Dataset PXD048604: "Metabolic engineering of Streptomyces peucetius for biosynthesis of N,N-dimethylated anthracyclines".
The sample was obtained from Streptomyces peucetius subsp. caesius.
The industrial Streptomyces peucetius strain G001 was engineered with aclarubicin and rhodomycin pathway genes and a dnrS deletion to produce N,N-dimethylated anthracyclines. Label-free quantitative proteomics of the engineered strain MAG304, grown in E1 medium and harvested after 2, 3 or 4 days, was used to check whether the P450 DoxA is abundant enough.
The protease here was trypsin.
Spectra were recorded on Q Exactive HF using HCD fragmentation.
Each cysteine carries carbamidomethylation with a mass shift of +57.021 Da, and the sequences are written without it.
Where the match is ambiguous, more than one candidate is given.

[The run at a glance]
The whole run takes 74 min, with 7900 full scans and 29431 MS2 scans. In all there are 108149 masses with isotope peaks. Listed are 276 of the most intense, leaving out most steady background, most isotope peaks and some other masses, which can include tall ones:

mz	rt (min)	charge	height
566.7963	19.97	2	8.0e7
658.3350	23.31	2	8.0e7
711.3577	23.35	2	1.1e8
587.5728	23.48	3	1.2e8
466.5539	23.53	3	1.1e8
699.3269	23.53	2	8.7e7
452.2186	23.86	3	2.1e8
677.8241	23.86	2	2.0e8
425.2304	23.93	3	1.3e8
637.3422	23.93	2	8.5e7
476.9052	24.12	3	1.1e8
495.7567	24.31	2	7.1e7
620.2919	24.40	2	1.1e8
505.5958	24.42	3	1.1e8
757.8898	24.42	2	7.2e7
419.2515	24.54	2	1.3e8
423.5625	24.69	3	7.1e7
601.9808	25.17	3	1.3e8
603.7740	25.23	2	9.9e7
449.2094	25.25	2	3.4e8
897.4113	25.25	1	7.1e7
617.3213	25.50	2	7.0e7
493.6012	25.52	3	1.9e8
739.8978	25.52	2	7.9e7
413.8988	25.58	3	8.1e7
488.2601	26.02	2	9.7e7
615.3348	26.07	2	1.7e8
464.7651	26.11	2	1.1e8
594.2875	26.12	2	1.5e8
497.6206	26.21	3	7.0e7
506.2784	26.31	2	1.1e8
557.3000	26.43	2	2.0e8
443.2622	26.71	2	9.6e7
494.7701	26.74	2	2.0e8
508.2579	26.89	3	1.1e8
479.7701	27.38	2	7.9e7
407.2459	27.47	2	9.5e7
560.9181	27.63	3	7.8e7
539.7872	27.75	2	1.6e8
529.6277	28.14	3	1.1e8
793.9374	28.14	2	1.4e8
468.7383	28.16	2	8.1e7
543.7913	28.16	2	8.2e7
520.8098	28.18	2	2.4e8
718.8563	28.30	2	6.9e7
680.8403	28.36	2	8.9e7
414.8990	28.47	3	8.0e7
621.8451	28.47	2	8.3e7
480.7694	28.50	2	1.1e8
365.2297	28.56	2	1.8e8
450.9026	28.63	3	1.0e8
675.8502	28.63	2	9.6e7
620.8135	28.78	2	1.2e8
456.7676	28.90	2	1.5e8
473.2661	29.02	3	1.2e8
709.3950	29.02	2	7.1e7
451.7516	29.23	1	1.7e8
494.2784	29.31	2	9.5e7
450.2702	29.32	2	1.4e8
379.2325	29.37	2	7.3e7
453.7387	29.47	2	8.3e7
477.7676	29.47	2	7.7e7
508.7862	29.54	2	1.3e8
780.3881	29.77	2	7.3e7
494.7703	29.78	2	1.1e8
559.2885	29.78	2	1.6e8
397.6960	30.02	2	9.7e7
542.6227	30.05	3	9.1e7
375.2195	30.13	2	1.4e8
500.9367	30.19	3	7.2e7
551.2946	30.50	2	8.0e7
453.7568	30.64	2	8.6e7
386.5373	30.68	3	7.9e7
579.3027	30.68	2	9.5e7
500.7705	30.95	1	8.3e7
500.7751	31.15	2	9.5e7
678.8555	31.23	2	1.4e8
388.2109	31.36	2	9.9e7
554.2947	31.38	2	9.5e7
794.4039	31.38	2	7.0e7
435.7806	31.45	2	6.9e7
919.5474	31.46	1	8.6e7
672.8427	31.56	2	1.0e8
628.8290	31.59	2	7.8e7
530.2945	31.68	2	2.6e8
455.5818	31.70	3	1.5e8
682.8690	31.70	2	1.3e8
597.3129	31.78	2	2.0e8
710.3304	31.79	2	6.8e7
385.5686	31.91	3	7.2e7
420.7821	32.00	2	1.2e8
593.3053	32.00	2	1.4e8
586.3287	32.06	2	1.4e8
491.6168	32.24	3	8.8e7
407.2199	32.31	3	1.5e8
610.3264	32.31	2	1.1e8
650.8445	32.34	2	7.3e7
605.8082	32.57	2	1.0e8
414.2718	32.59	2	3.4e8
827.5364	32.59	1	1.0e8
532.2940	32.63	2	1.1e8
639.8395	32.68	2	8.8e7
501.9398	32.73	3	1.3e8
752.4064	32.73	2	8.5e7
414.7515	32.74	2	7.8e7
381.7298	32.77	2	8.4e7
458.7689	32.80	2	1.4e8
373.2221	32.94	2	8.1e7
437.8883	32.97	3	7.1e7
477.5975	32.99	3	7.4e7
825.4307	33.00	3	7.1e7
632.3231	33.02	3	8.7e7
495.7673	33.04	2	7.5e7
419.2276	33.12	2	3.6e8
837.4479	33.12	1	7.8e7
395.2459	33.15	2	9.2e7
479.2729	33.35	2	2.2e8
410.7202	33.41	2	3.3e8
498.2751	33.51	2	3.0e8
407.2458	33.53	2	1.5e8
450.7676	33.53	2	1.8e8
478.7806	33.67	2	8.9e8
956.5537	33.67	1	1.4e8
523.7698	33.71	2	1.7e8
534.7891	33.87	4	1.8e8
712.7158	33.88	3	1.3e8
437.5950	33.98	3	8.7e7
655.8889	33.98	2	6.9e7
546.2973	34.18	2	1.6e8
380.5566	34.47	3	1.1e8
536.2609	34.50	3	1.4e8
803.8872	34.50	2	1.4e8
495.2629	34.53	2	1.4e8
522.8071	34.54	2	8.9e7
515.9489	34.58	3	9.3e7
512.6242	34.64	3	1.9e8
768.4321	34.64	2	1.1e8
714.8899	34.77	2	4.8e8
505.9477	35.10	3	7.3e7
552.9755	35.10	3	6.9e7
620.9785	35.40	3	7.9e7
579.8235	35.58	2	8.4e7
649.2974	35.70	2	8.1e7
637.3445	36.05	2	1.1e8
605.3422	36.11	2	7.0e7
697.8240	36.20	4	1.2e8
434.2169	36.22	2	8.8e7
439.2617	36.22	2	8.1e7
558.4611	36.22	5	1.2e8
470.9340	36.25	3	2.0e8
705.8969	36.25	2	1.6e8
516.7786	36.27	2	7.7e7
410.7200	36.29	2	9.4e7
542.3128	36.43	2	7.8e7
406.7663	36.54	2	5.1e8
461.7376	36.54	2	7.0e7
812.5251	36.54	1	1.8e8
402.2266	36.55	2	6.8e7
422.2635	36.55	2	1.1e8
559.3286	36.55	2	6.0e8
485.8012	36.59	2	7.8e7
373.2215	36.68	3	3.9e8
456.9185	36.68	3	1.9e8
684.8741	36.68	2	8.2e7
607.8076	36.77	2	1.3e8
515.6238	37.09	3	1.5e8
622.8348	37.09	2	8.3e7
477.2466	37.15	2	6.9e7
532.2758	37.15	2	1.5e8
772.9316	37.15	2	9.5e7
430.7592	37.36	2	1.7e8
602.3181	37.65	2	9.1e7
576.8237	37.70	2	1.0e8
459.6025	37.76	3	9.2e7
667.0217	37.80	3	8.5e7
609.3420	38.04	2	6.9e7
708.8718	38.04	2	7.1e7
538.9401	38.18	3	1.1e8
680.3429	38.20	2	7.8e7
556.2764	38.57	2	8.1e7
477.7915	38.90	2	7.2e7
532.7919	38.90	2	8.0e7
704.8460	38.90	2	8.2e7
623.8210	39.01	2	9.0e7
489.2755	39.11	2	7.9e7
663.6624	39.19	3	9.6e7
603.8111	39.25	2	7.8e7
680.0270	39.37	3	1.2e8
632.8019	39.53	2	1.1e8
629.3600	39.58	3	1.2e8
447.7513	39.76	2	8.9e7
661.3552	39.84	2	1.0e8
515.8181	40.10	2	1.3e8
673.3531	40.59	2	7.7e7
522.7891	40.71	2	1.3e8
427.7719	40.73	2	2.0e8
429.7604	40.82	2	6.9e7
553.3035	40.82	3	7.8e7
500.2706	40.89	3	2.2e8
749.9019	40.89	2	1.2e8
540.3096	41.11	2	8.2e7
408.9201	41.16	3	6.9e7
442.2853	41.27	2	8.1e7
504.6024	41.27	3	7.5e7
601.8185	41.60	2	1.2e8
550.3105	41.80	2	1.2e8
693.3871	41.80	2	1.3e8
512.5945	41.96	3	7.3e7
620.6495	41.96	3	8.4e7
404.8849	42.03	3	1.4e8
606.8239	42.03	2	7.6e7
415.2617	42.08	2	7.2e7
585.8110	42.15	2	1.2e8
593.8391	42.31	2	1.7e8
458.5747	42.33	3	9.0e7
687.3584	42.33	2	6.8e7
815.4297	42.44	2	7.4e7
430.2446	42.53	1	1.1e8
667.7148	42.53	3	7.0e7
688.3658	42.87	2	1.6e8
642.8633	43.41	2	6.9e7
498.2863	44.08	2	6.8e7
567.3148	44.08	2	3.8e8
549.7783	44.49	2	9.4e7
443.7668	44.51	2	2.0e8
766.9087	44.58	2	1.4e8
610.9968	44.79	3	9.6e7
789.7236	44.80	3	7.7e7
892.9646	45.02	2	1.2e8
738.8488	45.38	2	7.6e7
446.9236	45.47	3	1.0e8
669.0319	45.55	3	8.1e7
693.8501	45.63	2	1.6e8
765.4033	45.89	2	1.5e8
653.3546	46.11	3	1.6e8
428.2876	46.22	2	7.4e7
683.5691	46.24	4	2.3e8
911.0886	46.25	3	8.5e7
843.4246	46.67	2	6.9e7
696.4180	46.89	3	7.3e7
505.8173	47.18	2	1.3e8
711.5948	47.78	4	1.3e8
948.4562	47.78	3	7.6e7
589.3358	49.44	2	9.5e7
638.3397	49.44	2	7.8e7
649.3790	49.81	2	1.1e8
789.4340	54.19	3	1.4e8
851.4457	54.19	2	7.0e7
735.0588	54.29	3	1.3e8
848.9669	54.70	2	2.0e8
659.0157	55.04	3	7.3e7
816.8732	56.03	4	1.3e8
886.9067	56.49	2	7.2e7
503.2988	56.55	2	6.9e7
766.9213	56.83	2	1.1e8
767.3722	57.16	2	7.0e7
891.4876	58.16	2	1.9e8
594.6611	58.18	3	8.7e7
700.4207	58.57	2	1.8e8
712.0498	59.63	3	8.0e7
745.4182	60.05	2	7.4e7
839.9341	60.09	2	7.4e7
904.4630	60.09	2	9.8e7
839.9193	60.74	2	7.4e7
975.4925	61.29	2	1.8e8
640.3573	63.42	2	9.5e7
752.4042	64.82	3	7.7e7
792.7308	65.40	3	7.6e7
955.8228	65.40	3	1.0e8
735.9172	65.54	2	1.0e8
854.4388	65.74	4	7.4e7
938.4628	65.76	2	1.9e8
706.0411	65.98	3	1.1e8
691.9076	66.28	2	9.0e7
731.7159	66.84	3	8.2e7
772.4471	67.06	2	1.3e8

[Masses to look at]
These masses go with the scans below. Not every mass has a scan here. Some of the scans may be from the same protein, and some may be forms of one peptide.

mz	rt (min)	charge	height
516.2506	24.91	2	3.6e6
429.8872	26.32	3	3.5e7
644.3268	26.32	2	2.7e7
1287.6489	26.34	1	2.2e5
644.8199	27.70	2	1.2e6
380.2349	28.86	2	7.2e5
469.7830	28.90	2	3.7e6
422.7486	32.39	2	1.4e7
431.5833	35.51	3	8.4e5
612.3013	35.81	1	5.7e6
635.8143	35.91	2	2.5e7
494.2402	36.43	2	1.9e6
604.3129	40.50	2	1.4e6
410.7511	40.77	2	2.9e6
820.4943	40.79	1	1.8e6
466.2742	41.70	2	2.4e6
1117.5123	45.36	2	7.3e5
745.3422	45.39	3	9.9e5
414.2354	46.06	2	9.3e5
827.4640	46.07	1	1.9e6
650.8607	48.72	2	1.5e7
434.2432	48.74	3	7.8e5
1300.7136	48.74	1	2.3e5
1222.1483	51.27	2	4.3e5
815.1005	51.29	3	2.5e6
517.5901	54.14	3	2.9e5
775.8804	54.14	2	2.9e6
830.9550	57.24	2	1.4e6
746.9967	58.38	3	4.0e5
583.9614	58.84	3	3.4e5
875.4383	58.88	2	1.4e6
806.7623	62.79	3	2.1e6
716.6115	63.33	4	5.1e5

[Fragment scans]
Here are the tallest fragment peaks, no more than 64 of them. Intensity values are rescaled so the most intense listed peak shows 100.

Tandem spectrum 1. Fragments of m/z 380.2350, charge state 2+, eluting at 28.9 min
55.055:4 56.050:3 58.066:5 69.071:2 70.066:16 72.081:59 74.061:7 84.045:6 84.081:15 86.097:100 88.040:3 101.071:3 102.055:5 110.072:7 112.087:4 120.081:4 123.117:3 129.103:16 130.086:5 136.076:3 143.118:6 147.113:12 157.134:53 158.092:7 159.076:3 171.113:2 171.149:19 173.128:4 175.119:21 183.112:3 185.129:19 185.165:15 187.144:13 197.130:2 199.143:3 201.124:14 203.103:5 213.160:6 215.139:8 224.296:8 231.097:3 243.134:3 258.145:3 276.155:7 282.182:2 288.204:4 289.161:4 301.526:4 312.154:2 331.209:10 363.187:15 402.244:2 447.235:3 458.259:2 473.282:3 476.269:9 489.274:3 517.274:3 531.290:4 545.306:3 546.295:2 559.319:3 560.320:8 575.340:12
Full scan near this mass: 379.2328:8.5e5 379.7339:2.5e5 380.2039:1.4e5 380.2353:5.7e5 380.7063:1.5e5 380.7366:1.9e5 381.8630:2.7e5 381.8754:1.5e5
Proposed sequence: ALVLSEK (85%) or ALVISEK (10%)
Mass alone cannot separate the I and L versions.
From: Response regulator transcription factor (OGH68_07820, A0ABY6I3A7)
Ions assigned, taking the likeliest candidate: {"147.11": "y1", "276.16": "y2", "363.19": "y3", "476.27": "y4", "575.34": "y5", "185.13": "b2", "129.10": "y1-H2O", "130.09": "y1-NH3", "258.15": "y2-H2O", "458.26": "y4-H2O", "157.13": "a2", "173.13": "internal LS-CO", "183.11": "internal LS-H2O", "185.17": "internal LV-CO", "201.12": "internal LS", "213.16": "internal LV", "72.08": "immonium V", "84.05": "immonium E-H2O", "84.08": "immonium K-NH3", "86.10": "immonium L/I", "102.06": "immonium E"}

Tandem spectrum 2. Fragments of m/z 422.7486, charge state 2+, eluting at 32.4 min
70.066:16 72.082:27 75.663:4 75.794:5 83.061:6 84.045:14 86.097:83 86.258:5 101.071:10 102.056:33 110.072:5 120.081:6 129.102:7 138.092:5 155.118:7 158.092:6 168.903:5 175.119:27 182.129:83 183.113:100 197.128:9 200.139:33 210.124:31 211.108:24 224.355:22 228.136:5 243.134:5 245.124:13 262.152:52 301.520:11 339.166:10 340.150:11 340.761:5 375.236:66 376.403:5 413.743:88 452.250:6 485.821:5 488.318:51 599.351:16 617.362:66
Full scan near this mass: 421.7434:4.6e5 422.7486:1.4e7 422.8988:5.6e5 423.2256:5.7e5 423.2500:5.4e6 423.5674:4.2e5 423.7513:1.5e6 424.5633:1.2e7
Proposed sequence: QVELLSR (99%)
Ions assigned: {"175.12": "y1", "262.15": "y2", "375.24": "y3", "488.32": "y4", "617.36": "y5", "228.14": "b2", "158.09": "y1-NH3", "245.12": "y2-NH3", "599.35": "y5-H2O", "210.12": "b2-H2O", "211.11": "b2-NH3", "339.17": "b3-H2O", "340.15": "b3-NH3", "452.25": "b4-H2O", "101.07": "a1", "200.14": "a2", "413.74": "prec-H2O(2+)", "243.13": "internal EL", "72.08": "immonium V", "84.05": "immonium E-H2O", "86.10": "immonium L/I", "102.06": "immonium E"}

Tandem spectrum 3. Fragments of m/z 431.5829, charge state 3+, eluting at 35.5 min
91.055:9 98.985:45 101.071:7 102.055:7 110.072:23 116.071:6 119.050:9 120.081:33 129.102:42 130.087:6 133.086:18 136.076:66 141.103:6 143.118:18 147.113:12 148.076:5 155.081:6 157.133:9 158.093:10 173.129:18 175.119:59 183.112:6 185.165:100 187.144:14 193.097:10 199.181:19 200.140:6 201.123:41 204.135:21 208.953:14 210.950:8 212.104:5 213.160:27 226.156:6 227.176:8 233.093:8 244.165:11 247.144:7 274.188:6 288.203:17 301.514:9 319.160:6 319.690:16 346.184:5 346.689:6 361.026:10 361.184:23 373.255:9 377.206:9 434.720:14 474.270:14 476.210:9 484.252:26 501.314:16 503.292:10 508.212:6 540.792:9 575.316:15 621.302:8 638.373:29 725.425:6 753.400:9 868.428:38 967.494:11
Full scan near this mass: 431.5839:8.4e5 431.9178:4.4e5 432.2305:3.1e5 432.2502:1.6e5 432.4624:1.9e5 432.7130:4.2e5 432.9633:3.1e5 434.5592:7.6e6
Proposed sequence: VLLVDDHQVVR (99%)
From: Response regulator transcription factor (OGH68_07820, A0ABY6I3A7)
Ions assigned: {"175.12": "y1", "274.19": "y2", "373.26": "y3", "501.31": "y4", "638.37": "y5", "319.69": "y5(2+)", "753.40": "y6", "377.21": "y6(2+)", "868.43": "y7", "434.72": "y7(2+)", "967.49": "y8", "484.25": "y8(2+)", "540.79": "y9(2+)", "213.16": "b2", "158.09": "y1-NH3", "185.17": "a2", "101.07": "immonium Q", "110.07": "immonium H"}

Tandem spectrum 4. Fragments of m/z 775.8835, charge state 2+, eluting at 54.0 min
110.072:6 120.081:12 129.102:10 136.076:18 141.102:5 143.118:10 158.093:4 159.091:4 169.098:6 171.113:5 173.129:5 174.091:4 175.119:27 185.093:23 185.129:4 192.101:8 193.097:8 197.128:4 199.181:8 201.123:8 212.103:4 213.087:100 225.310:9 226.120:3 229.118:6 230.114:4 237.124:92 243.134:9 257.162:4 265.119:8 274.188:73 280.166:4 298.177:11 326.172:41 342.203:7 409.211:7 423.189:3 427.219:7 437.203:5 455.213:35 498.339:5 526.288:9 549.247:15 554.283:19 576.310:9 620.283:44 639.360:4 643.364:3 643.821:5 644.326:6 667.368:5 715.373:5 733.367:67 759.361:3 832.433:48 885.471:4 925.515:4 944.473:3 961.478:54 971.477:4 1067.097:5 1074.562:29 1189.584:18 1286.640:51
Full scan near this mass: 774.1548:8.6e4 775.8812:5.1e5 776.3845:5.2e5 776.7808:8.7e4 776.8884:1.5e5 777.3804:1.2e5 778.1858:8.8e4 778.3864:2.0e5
Proposed sequence: TYPDIEVLACDVR (99%)
Ions assigned: {"175.12": "y1", "274.19": "y2", "549.25": "y4", "620.28": "y5", "733.37": "y6", "832.43": "y7", "961.48": "y8", "1074.56": "y9", "1189.58": "y10", "1286.64": "y11", "643.82": "y11(2+)", "265.12": "b2", "158.09": "y1-NH3", "257.16": "y2-NH3", "237.12": "a2", "185.09": "internal PD-CO", "185.13": "internal LA", "201.12": "internal DI-CO", "213.09": "internal PD", "229.12": "internal DI", "243.13": "internal IE", "326.17": "internal PDI", "342.20": "internal IEV", "455.21": "internal PDIE", "554.28": "internal PDIEV", "667.37": "internal PDIEVL", "136.08": "immonium Y", "644.33": "y11(2+) M+1"}

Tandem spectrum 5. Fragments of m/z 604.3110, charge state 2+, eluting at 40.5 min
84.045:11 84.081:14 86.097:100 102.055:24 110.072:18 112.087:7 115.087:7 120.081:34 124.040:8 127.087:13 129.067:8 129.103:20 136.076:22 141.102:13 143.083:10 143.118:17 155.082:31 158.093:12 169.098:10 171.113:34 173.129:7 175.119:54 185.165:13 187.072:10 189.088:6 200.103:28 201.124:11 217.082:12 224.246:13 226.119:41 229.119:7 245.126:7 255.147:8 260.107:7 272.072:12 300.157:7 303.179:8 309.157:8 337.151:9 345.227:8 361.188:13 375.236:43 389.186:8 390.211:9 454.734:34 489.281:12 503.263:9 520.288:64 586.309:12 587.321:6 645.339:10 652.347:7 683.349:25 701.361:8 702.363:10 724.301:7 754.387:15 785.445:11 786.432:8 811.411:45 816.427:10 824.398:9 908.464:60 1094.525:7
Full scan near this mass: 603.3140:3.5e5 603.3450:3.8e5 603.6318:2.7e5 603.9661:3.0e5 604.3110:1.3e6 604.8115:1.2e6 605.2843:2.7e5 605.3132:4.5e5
Proposed sequence: LGEPGAYPFTR (99%)
Ions assigned: {"175.12": "y1", "520.29": "y4", "683.35": "y5", "754.39": "y6", "811.41": "y7", "908.46": "y8", "454.73": "y8(2+)", "1094.53": "y10", "171.11": "b2", "300.16": "b3", "158.09": "y1-NH3", "503.26": "y4-NH3", "143.12": "a2", "127.09": "internal PG-CO", "129.07": "internal GA", "155.08": "internal PG", "187.07": "internal GE", "226.12": "internal PGA", "245.13": "internal PF", "84.05": "immonium E-H2O", "86.10": "immonium L/I", "102.06": "immonium E", "112.09": "immonium R-NH3", "120.08": "immonium F", "136.08": "immonium Y"}

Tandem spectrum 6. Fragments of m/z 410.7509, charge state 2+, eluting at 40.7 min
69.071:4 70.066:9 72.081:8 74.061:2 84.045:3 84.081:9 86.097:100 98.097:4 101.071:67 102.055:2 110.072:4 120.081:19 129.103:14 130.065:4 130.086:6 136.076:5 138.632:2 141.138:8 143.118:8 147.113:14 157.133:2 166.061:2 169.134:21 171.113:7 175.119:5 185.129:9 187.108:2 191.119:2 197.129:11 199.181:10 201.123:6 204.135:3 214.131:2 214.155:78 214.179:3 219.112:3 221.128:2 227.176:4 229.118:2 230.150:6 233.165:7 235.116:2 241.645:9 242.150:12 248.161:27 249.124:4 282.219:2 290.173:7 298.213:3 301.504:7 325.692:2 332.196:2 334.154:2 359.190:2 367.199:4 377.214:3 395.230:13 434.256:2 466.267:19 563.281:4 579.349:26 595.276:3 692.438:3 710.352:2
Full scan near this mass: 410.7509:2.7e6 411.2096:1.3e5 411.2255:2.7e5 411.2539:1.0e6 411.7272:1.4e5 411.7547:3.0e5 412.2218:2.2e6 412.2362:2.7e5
Proposed sequence: IAGIATFK (90%) or IAGIAFTK (10%)
Two adjacent residues could be the other way round.
Ions assigned, taking the likeliest candidate: {"147.11": "y1", "395.23": "y3", "466.27": "y4", "579.35": "y5", "185.13": "b2", "242.15": "b3", "129.10": "y1-H2O", "130.09": "y1-NH3", "377.21": "y3-H2O", "157.13": "a2", "214.16": "a3", "143.12": "internal GI-CO", "171.11": "internal GI", "221.13": "internal TF-CO", "249.12": "internal TF", "74.06": "immonium T", "84.08": "immonium K-NH3", "86.10": "immonium L/I", "120.08": "immonium F"}

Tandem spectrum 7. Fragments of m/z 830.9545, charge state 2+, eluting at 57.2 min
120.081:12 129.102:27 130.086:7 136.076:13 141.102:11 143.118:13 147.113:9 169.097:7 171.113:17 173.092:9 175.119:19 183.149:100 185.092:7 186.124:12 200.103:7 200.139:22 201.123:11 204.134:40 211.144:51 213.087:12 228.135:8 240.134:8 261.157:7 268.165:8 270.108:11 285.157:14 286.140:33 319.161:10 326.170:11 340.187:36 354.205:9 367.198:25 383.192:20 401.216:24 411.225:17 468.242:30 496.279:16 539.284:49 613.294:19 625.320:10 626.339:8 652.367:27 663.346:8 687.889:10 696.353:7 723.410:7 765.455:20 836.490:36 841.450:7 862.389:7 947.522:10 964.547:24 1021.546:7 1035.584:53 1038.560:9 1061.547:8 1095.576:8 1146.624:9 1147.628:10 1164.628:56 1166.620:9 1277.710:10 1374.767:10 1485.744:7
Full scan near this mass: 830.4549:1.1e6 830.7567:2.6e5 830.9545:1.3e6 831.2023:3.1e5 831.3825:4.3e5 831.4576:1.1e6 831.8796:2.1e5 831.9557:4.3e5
Proposed sequence: LGDPIEAQALLATYGK isolated at M+1 (99%)
Ions assigned: {"147.11": "y1", "204.13": "y2", "367.20": "y3", "468.24": "y4", "539.28": "y5", "652.37": "y6", "765.46": "y7", "836.49": "y8", "964.55": "y9", "1035.58": "y10", "1164.63": "y11", "1277.71": "y12", "1374.77": "y13", "687.89": "y13(2+)", "171.11": "b2", "286.14": "b3", "383.19": "b4", "496.28": "b5", "625.32": "b6", "696.35": "b7", "129.10": "y1-H2O", "130.09": "y1-NH3", "186.12": "y2-H2O", "947.52": "y9-NH3", "1146.62": "y11-H2O", "143.12": "a2", "173.09": "internal AT", "183.15": "internal PI-CO", "185.09": "internal DP-CO", "200.10": "internal AQ", "211.14": "internal PI", "213.09": "internal DP", "270.11": "internal GDP", "326.17": "internal DPI", "340.19": "internal PIE", "411.23": "internal PIEA", "136.08": "immonium Y", "1147.63": "y11-H2O M+1"}

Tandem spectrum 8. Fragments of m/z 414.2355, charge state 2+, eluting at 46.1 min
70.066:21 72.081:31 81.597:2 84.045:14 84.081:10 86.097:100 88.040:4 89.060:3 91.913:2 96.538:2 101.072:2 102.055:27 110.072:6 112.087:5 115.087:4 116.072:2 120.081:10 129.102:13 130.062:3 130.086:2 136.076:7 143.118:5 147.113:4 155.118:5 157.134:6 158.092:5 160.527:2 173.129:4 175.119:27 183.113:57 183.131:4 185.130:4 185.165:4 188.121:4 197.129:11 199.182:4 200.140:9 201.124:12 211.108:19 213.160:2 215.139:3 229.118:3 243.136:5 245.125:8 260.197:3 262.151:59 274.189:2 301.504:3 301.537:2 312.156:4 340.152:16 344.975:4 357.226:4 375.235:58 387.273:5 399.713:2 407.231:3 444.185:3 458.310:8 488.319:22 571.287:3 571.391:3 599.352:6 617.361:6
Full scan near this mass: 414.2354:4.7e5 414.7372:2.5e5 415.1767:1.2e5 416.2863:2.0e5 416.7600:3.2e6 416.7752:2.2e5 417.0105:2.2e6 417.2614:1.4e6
Compared with scan 2, this peptide measures about 17.03 Da lighter. The peaks in common include scan 2's y1, y2, y3, y4 and y5. Moved by the same mass: scan 2's b2 to 211.11.
Proposed sequence: (pyro)-QVELLSR (99%)
Ions assigned: {"175.12": "y1", "262.15": "y2", "375.24": "y3", "488.32": "y4", "617.36": "y5", "211.11": "b2", "340.15": "b3", "158.09": "y1-NH3", "245.13": "y2-NH3", "357.23": "y3-H2O", "599.35": "y5-H2O", "84.05": "a1", "183.11": "a2", "312.16": "a3", "173.13": "internal LS-CO", "201.12": "internal LS", "215.14": "internal EL-CO", "229.12": "internal VE", "243.14": "internal EL", "72.08": "immonium V", "86.10": "immonium L/I", "101.07": "immonium Q", "102.06": "immonium E", "112.09": "immonium R-NH3"}

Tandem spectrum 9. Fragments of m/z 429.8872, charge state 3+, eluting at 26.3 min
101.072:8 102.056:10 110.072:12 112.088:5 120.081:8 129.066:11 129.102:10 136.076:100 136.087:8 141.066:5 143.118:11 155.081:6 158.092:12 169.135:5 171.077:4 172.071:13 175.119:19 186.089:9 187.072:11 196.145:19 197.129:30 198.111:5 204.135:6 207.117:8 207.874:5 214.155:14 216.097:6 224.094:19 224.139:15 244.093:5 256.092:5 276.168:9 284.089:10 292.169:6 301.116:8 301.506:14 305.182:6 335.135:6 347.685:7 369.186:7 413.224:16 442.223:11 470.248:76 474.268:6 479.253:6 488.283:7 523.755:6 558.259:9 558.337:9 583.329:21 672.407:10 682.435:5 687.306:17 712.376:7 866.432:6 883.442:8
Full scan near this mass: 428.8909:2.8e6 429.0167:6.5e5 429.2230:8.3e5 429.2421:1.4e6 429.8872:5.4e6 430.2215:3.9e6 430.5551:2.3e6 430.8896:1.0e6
Proposed sequence: QLYGNELGHTR (99%)
Ions assigned: {"175.12": "y1", "276.17": "y2", "413.22": "y3", "207.12": "y3(2+)", "470.25": "y4", "583.33": "y5", "292.17": "y5(2+)", "712.38": "y6", "883.44": "y8", "442.22": "y8(2+)", "523.76": "y9(2+)", "158.09": "y1-NH3", "198.11": "y3-H2O(2+)", "347.69": "y6-H2O(2+)", "224.14": "b2-H2O", "687.31": "b6-H2O", "101.07": "a1", "214.16": "a2", "172.07": "internal GN", "216.10": "internal NE-CO", "244.09": "internal NE", "301.12": "internal GNE", "335.14": "internal YGN", "102.06": "immonium E", "110.07": "immonium H", "112.09": "immonium R-NH3", "136.08": "immonium Y"}

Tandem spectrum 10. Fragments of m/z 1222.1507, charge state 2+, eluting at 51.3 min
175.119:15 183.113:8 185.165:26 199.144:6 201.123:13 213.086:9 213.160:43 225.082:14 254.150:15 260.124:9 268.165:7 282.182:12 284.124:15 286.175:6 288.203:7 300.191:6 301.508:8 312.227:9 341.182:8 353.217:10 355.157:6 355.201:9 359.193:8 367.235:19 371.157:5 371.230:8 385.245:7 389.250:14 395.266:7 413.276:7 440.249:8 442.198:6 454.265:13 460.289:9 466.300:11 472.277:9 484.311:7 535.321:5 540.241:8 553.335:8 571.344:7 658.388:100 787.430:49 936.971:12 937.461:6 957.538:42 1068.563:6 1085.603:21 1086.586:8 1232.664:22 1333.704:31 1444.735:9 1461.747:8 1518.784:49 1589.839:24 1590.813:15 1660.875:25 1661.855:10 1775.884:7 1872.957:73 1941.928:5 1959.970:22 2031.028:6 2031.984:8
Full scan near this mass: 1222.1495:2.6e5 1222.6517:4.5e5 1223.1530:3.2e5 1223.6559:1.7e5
Proposed sequence: IVVTASPDAAGQTFQGIEPTATIR (85%) or IVVTASPDAAGQTFQGIEPTATLR (15%)
Mass alone cannot separate the I and L versions.
Ions assigned, taking the likeliest candidate: {"175.12": "y1", "288.20": "y2", "389.25": "y3", "460.29": "y4", "658.39": "y6", "787.43": "y7", "957.54": "y9", "1085.60": "y10", "1232.66": "y11", "1333.70": "y12", "1461.75": "y13", "1518.78": "y14", "1589.84": "y15", "1660.88": "y16", "1775.88": "y17", "1872.96": "y18", "936.97": "y18(2+)", "1959.97": "y19", "2031.03": "y20", "213.16": "b2", "312.23": "b3", "413.28": "b4", "484.31": "b5", "571.34": "b6", "1068.56": "y10-NH3", "1444.74": "y13-NH3", "395.27": "b4-H2O", "466.30": "b5-H2O", "553.34": "b6-H2O", "185.17": "a2", "183.11": "internal VT-H2O", "199.14": "internal VV", "201.12": "internal VT", "213.09": "internal PD", "260.12": "internal TAS", "268.17": "internal ATI-H2O", "282.18": "internal VVT-H2O", "284.12": "internal PDA", "286.18": "internal ATI", "300.19": "internal VVT", "359.19": "internal VTAS", "371.16": "internal ASPD", "371.23": "internal VVTA", "540.24": "internal PDAAGQ"}

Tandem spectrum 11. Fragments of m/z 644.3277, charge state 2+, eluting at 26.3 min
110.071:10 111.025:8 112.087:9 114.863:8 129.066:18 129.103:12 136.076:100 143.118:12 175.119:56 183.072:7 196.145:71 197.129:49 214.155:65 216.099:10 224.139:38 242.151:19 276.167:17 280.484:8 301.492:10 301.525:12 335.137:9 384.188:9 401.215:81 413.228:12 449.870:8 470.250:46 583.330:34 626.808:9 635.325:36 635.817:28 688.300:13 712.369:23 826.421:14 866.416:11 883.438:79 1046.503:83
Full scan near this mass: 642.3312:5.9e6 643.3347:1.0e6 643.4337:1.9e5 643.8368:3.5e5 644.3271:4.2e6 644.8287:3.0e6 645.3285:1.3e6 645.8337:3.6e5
The same neutral mass as scan 9, at another charge and at about the same time. The peaks in common include scan 9's y1, y2, y3, y4, y5, y6 and y8.
Proposed sequence: QLYGNELGHTR (99%)
Ions assigned: {"175.12": "y1", "276.17": "y2", "413.23": "y3", "470.25": "y4", "583.33": "y5", "712.37": "y6", "826.42": "y7", "883.44": "y8", "1046.50": "y9", "242.15": "b2", "866.42": "y8-NH3", "224.14": "b2-H2O", "688.30": "b6-NH3", "214.16": "a2", "635.33": "prec-H2O(2+)", "635.82": "prec-NH3(2+)", "335.14": "internal YGN", "110.07": "immonium H", "112.09": "immonium R-NH3", "136.08": "immonium Y"}

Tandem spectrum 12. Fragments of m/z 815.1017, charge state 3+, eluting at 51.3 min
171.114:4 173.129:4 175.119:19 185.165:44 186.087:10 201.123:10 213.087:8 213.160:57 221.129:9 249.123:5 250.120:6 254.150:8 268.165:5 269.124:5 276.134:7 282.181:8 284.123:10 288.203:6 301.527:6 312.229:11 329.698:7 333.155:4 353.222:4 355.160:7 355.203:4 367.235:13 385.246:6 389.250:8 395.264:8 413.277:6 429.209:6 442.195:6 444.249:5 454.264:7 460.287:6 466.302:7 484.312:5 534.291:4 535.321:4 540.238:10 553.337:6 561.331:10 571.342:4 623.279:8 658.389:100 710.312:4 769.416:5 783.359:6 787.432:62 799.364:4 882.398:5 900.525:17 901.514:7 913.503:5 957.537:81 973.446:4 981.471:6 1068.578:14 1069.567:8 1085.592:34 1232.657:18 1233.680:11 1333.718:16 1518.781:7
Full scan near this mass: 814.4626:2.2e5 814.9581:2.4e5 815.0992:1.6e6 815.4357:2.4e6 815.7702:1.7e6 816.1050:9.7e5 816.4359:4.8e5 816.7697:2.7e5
Same neutral mass as scan 10, at another charge and at about the same time. Recurring here: that scan's y4, y6, y7, y9, y10, y11, y12 and y14.
Proposed sequence: IVVTASPDAAGQTFQGIEPTATIR (85%) or IVVTASPDAAGQTFQGIEPTATLR (15%)
Mass alone cannot separate the I and L versions.
Ions assigned, taking the likeliest candidate: {"175.12": "y1", "288.20": "y2", "389.25": "y3", "460.29": "y4", "561.33": "y5", "658.39": "y6", "329.70": "y6(2+)", "787.43": "y7", "900.53": "y8", "957.54": "y9", "1085.59": "y10", "1232.66": "y11", "1333.72": "y12", "1518.78": "y14", "213.16": "b2", "312.23": "b3", "413.28": "b4", "484.31": "b5", "571.34": "b6", "769.42": "y7-H2O", "1068.58": "y10-NH3", "534.29": "y10-H2O(2+)", "395.26": "b4-H2O", "466.30": "b5-H2O", "553.34": "b6-H2O", "185.17": "a2", "171.11": "internal GI", "173.13": "internal VT-CO", "186.09": "internal GQ", "201.12": "internal VT", "213.09": "internal PD", "221.13": "internal TF-CO", "249.12": "internal TF", "276.13": "internal FQ", "284.12": "internal PDA", "333.16": "internal FQG", "355.16": "internal PDAA", "540.24": "internal PDAAGQ"}

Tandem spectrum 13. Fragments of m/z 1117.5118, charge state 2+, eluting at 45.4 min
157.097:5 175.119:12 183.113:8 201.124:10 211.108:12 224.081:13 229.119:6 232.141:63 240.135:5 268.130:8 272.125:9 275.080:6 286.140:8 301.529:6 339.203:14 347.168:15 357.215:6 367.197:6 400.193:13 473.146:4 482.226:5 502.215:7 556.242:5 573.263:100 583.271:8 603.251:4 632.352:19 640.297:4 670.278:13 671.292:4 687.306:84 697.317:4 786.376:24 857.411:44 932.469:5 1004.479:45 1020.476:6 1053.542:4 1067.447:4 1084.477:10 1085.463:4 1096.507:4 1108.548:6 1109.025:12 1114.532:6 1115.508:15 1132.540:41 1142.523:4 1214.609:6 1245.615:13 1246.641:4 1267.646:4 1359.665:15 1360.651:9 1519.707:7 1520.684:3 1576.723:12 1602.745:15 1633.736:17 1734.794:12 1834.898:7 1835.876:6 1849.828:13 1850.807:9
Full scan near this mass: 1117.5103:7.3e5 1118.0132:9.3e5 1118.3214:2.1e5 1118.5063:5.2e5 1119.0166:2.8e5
Proposed sequence: EVGVDTGGCNIQFAVNPEDGR (99%)
Ions assigned: {"175.12": "y1", "232.14": "y2", "347.17": "y3", "573.26": "y5", "687.31": "y6", "786.38": "y7", "857.41": "y8", "1004.48": "y9", "1132.54": "y10", "1245.62": "y11", "1359.67": "y12", "1519.71": "y13", "1576.72": "y14", "1633.74": "y15", "1734.79": "y16", "1849.83": "y17", "229.12": "b2", "286.14": "b3", "556.24": "y5-NH3", "670.28": "y6-NH3", "1114.53": "y10-H2O", "1115.51": "y10-NH3", "211.11": "b2-H2O", "268.13": "b3-H2O", "367.20": "b4-H2O", "482.23": "b5-H2O", "583.27": "b6-H2O", "640.30": "b7-H2O", "697.32": "b8-H2O", "1084.48": "b11-H2O", "1085.46": "b11-NH3", "201.12": "a2", "157.10": "internal VG", "272.13": "internal GVD", "275.08": "internal CN"}

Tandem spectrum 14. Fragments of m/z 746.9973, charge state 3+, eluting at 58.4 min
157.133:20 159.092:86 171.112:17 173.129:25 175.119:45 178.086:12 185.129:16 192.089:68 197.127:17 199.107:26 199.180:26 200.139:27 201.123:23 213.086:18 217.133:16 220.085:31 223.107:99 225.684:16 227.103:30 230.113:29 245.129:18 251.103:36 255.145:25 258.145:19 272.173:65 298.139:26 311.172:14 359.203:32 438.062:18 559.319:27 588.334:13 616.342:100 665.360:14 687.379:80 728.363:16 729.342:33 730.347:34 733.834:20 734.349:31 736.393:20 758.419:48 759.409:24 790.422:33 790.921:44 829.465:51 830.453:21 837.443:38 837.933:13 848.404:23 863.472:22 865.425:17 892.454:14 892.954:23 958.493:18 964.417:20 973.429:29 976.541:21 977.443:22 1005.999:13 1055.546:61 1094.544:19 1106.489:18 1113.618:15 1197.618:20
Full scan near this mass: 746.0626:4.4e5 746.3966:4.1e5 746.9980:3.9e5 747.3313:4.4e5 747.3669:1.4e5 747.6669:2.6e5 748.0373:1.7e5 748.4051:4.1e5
Proposed sequence: no confident match

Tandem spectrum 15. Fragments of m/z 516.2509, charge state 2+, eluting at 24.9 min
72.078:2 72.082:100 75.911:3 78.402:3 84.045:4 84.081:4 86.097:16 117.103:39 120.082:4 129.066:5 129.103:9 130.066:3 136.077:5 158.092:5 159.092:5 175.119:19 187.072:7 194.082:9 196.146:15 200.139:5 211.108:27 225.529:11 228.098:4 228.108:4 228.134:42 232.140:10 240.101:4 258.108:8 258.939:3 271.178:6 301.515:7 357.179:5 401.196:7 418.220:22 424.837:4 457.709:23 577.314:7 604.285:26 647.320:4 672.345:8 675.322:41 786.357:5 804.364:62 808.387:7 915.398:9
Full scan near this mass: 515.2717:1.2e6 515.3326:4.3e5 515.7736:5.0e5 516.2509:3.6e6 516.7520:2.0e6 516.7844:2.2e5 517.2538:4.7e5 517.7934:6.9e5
Proposed sequence: VQEAGEWGR (99%)
Ions assigned: {"175.12": "y1", "232.14": "y2", "418.22": "y3", "604.29": "y5", "675.32": "y6", "804.36": "y7", "228.13": "b2", "357.18": "b3", "158.09": "y1-NH3", "401.20": "y3-NH3", "786.36": "y7-H2O", "915.40": "y8-NH3", "457.71": "y8-H2O(2+)", "211.11": "b2-NH3", "200.14": "a2", "129.07": "internal AG", "187.07": "internal GE", "258.11": "internal QE", "72.08": "immonium V", "84.05": "immonium E-H2O", "159.09": "immonium W"}

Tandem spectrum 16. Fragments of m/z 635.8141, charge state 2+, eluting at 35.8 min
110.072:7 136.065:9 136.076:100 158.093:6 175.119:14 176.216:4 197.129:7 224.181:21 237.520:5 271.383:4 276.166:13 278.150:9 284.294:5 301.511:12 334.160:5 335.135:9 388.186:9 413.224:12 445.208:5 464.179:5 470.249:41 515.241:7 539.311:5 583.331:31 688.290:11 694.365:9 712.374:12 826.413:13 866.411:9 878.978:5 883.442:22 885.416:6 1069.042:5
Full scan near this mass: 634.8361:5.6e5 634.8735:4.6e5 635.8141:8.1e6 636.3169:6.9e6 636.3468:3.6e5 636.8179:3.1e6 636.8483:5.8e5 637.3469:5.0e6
Relative to scan 9, the neutral mass is about 17.03 Da lighter. Shared peaks include that scan's y1, y2, y3, y4, y5, y6 and y8.
Proposed sequence: (pyro)-QLYGNELGHTR (99%)
Ions assigned: {"175.12": "y1", "276.17": "y2", "413.22": "y3", "470.25": "y4", "583.33": "y5", "712.37": "y6", "826.41": "y7", "883.44": "y8", "388.19": "b3", "445.21": "b4", "688.29": "b6", "158.09": "y1-NH3", "694.37": "y6-H2O", "866.41": "y8-NH3", "515.24": "y9-NH3(2+)", "197.13": "a2", "335.14": "internal YGN", "464.18": "internal YGNE", "110.07": "immonium H", "136.08": "immonium Y"}

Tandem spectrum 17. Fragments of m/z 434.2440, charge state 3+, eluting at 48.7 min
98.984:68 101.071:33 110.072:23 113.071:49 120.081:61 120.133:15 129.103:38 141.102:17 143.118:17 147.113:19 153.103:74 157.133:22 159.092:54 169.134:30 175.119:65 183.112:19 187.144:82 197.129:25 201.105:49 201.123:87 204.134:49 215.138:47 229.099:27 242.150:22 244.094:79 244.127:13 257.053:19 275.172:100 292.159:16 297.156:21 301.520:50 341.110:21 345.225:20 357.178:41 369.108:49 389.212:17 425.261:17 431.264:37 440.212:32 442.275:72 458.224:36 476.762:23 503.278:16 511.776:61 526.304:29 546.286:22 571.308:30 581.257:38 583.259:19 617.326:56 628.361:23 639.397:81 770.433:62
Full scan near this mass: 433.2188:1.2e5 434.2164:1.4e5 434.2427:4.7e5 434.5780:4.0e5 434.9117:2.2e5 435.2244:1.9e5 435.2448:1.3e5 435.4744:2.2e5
Proposed sequence: TIDQLLADGVAGK (99%)
Ions assigned: {"147.11": "y1", "204.13": "y2", "275.17": "y3", "431.26": "y5", "546.29": "y6", "617.33": "y7", "215.14": "b2", "458.22": "b4", "571.31": "b5", "129.10": "y1-H2O", "197.13": "b2-H2O", "440.21": "b4-H2O", "187.14": "a2", "244.09": "internal ADG", "357.18": "internal IDQ", "101.07": "immonium Q"}

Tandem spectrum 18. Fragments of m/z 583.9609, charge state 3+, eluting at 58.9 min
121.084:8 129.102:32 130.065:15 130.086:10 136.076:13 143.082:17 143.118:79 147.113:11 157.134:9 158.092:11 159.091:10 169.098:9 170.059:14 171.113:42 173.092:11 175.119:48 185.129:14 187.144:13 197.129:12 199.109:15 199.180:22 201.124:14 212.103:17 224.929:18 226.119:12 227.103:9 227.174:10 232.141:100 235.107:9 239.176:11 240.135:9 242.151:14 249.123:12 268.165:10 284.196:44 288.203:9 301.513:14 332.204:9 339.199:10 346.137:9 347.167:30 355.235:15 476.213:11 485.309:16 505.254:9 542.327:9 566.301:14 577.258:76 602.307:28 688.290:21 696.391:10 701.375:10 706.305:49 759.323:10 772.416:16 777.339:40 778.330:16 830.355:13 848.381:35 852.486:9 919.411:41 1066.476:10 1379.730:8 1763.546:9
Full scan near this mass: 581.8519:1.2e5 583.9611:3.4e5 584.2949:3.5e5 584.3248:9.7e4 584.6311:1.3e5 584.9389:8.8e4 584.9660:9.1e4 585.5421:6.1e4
Proposed sequence: GLLLADTFAAAETEDGR (99%)
Ions assigned: {"175.12": "y1", "232.14": "y2", "347.17": "y3", "476.21": "y4", "577.26": "y5", "706.31": "y6", "777.34": "y7", "848.38": "y8", "919.41": "y9", "1066.48": "y10", "171.11": "b2", "284.20": "b3", "158.09": "y1-NH3", "688.29": "y6-H2O", "759.32": "y7-H2O", "143.12": "a2", "143.08": "internal AA", "157.13": "internal LA-CO", "185.13": "internal LA", "199.18": "internal LL-CO", "227.17": "internal LL", "249.12": "internal TF"}

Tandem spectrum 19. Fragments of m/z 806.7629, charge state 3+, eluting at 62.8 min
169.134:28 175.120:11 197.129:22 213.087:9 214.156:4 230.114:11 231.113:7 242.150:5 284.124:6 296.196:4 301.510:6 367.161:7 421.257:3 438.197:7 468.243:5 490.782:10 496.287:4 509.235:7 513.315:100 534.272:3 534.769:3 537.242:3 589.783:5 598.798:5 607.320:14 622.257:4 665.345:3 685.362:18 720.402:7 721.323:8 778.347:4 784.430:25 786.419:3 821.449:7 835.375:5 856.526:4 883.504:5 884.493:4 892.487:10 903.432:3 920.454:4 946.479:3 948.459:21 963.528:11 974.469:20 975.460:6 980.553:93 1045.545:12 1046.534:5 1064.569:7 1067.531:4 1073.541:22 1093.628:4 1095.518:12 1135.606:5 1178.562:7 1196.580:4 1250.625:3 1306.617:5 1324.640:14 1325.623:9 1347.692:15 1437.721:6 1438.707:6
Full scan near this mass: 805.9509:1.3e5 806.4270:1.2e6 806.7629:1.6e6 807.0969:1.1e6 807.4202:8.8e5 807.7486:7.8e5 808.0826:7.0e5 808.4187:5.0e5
Proposed sequence: no reliable match

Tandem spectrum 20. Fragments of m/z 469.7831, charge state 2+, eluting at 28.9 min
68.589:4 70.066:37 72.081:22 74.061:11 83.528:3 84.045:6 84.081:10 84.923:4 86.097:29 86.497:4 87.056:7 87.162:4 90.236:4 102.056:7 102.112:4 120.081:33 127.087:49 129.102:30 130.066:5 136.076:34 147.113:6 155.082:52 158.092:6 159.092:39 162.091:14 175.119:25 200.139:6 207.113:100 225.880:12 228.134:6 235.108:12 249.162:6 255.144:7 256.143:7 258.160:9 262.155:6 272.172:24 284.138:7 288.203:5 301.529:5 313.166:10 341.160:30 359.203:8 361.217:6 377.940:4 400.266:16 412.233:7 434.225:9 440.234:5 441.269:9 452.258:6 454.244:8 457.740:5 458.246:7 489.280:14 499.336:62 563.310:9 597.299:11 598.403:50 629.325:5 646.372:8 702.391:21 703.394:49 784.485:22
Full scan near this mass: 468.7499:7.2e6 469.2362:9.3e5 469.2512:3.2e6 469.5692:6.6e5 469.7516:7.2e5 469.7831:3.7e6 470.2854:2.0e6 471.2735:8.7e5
Proposed sequence: GPWVVKPR (99%)
Ions assigned: {"175.12": "y1", "272.17": "y2", "400.27": "y3", "499.34": "y4", "598.40": "y5", "784.49": "y6", "441.27": "y7(2+)", "155.08": "b2", "341.16": "b3", "440.23": "b4", "158.09": "y1-NH3", "255.14": "y2-NH3", "127.09": "a2", "313.17": "a3", "412.23": "a4", "256.14": "internal PW-CO", "284.14": "internal PW", "70.07": "immonium P", "72.08": "immonium V", "84.08": "immonium K-NH3", "159.09": "immonium W"}

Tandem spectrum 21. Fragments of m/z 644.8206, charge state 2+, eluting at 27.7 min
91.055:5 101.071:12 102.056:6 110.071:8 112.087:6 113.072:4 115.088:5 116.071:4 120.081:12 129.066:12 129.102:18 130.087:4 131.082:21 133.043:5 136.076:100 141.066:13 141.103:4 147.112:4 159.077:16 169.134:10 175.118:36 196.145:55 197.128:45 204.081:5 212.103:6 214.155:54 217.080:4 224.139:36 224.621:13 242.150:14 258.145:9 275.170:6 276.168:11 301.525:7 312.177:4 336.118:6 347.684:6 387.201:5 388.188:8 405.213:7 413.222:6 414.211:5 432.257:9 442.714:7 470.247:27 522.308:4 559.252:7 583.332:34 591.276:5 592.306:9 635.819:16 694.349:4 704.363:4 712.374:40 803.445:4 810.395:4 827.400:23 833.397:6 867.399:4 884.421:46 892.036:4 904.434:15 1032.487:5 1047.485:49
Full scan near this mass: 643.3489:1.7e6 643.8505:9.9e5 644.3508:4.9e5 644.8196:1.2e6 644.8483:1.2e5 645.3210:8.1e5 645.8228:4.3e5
Against scan 11, the neutral mass is about 0.99 Da heavier. Shared peaks include scan 11's b2, y1, y2, y3, y4, y5 and y6. Shifted by that mass: that scan's y7 to 827.40, y8 to 884.42, y9 to 1047.49.
Proposed sequence: QLYGN(deam)ELGHTR (99%)
Ions assigned: {"175.12": "y1", "276.17": "y2", "413.22": "y3", "470.25": "y4", "583.33": "y5", "712.37": "y6", "827.40": "y7", "884.42": "y8", "442.71": "y8(2+)", "1047.49": "y9", "242.15": "b2", "405.21": "b3", "347.68": "y6-H2O(2+)", "867.40": "y8-NH3", "224.14": "b2-H2O", "387.20": "b3-H2O", "388.19": "b3-NH3", "559.25": "b5-H2O", "101.07": "a1", "214.16": "a2", "336.12": "internal YGN(deam)", "102.06": "immonium E", "110.07": "immonium H", "112.09": "immonium R-NH3", "136.08": "immonium Y"}

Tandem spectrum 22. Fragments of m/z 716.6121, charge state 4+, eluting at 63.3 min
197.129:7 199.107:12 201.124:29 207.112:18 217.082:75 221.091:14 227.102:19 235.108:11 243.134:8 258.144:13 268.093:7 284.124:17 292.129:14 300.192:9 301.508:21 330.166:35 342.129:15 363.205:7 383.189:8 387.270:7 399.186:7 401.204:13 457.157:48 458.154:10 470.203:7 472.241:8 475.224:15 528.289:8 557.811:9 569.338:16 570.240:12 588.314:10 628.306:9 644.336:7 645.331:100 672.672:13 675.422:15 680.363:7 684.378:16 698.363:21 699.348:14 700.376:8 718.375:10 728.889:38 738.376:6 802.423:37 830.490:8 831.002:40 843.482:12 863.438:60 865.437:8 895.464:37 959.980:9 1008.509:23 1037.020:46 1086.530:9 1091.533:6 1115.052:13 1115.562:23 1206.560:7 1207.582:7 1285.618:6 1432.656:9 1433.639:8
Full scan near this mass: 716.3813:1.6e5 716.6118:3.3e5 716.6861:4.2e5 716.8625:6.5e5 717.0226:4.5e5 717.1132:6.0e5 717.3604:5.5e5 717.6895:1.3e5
Proposed sequence: SELAAYGVGPEWFGLGDRDFATHIVR (99%)
Ions assigned: {"387.27": "y3", "843.48": "y7", "557.81": "y9(2+)", "700.38": "y12(2+)", "728.89": "y13(2+)", "802.42": "y14(2+)", "895.46": "y15(2+)", "959.98": "y16(2+)", "1008.51": "y17(2+)", "672.67": "y17(3+)", "1037.02": "y18(2+)", "217.08": "b2", "330.17": "b3", "401.20": "b4", "472.24": "b5", "383.19": "b4-H2O", "284.12": "internal GPE", "292.13": "internal AYG", "470.20": "internal GPEW"}
Further peaks fit a co-eluting peptide: SLVDTSLPEDDLFAGIRDNA (3+), giving b2 201.12, b3 300.19, y4 475.22, y5 588.31, y6 645.33, y8 863.44, b12 1285.62

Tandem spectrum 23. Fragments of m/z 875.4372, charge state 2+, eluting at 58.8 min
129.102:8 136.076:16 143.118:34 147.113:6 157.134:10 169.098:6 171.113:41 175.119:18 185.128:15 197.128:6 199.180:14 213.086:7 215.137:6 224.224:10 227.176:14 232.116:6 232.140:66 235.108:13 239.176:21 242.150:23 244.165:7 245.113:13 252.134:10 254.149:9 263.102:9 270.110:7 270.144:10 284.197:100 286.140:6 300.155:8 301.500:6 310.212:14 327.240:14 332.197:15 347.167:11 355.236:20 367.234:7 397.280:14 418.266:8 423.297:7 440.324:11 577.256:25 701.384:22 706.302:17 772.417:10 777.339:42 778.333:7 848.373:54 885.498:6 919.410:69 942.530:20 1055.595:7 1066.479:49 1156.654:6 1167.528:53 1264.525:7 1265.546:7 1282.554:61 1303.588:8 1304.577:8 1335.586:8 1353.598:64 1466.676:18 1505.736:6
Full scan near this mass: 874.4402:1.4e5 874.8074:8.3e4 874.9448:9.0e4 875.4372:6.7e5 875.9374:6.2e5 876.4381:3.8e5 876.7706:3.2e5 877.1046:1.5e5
Same neutral mass as scan 18, at another charge and at about the same time. Recurring here: scan 18's y2, y3, y5, y6, y7, y8, y9 and y10.
Proposed sequence: GLLLADTFAAAETEDGR (99%)
Ions assigned: {"175.12": "y1", "232.14": "y2", "347.17": "y3", "577.26": "y5", "706.30": "y6", "777.34": "y7", "848.37": "y8", "919.41": "y9", "1066.48": "y10", "1167.53": "y11", "1282.55": "y12", "1353.60": "y13", "1466.68": "y14", "171.11": "b2", "284.20": "b3", "397.28": "b4", "1335.59": "y13-H2O", "143.12": "a2", "157.13": "internal LA-CO", "185.13": "internal LA", "199.18": "internal LL-CO", "227.18": "internal LL", "300.16": "internal LAD"}
Further peaks fit a co-eluting peptide: DFYPATLGLAPADTGLK (2+), giving y1 147.11, b2 263.10, y4 418.27, y7 701.38, y8 772.42, y10 942.53, y12 1156.65

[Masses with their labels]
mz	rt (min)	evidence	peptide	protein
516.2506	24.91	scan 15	VQEAGEWGR	-
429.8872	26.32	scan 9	QLYGNELGHTR	-
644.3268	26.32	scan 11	QLYGNELGHTR	-
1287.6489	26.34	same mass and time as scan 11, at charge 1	QLYGNELGHTR	-
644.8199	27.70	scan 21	QLYGN(deam)ELGHTR	-
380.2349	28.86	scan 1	ALVLSEK	Response regulator transcription factor (A0ABY6I3A7)
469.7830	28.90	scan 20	GPWVVKPR	-
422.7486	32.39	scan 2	QVELLSR	-
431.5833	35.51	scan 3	VLLVDDHQVVR	Response regulator transcription factor (A0ABY6I3A7)
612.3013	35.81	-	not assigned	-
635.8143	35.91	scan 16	(pyro)-QLYGNELGHTR	-
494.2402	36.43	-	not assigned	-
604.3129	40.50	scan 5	LGEPGAYPFTR	-
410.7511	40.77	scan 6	IAGIATFK	-
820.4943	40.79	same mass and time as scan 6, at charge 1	IAGIATFK	-
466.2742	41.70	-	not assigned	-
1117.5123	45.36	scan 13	EVGVDTGGCNIQFAVNPEDGR	-
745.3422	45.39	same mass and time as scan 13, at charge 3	EVGVDTGGCNIQFAVNPEDGR	-
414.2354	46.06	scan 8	(pyro)-QVELLSR	-
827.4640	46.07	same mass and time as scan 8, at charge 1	(pyro)-QVELLSR	-
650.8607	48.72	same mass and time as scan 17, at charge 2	TIDQLLADGVAGK	-
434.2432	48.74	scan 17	TIDQLLADGVAGK	-
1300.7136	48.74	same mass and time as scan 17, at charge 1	TIDQLLADGVAGK	-
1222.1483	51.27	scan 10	IVVTASPDAAGQTFQGIEPTATIR	-
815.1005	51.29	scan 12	IVVTASPDAAGQTFQGIEPTATIR	-
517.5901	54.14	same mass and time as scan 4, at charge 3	TYPDIEVLACDVR	-
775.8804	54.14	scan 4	TYPDIEVLACDVR	-
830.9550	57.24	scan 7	LGDPIEAQALLATYGK isolated at M+1	-
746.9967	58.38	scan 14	not assigned	-
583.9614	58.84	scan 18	GLLLADTFAAAETEDGR	-
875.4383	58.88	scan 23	GLLLADTFAAAETEDGR	-
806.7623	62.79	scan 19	not assigned	-
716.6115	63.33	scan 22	SELAAYGVGPEWFGLGDRDFATHIVR	-

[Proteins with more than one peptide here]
- Scans 1 and 3: 2 peptides of Response regulator transcription factor (OGH68_07820, A0ABY6I3A7). These scans cover residues 8-18 and 176-182 of its 214 residues.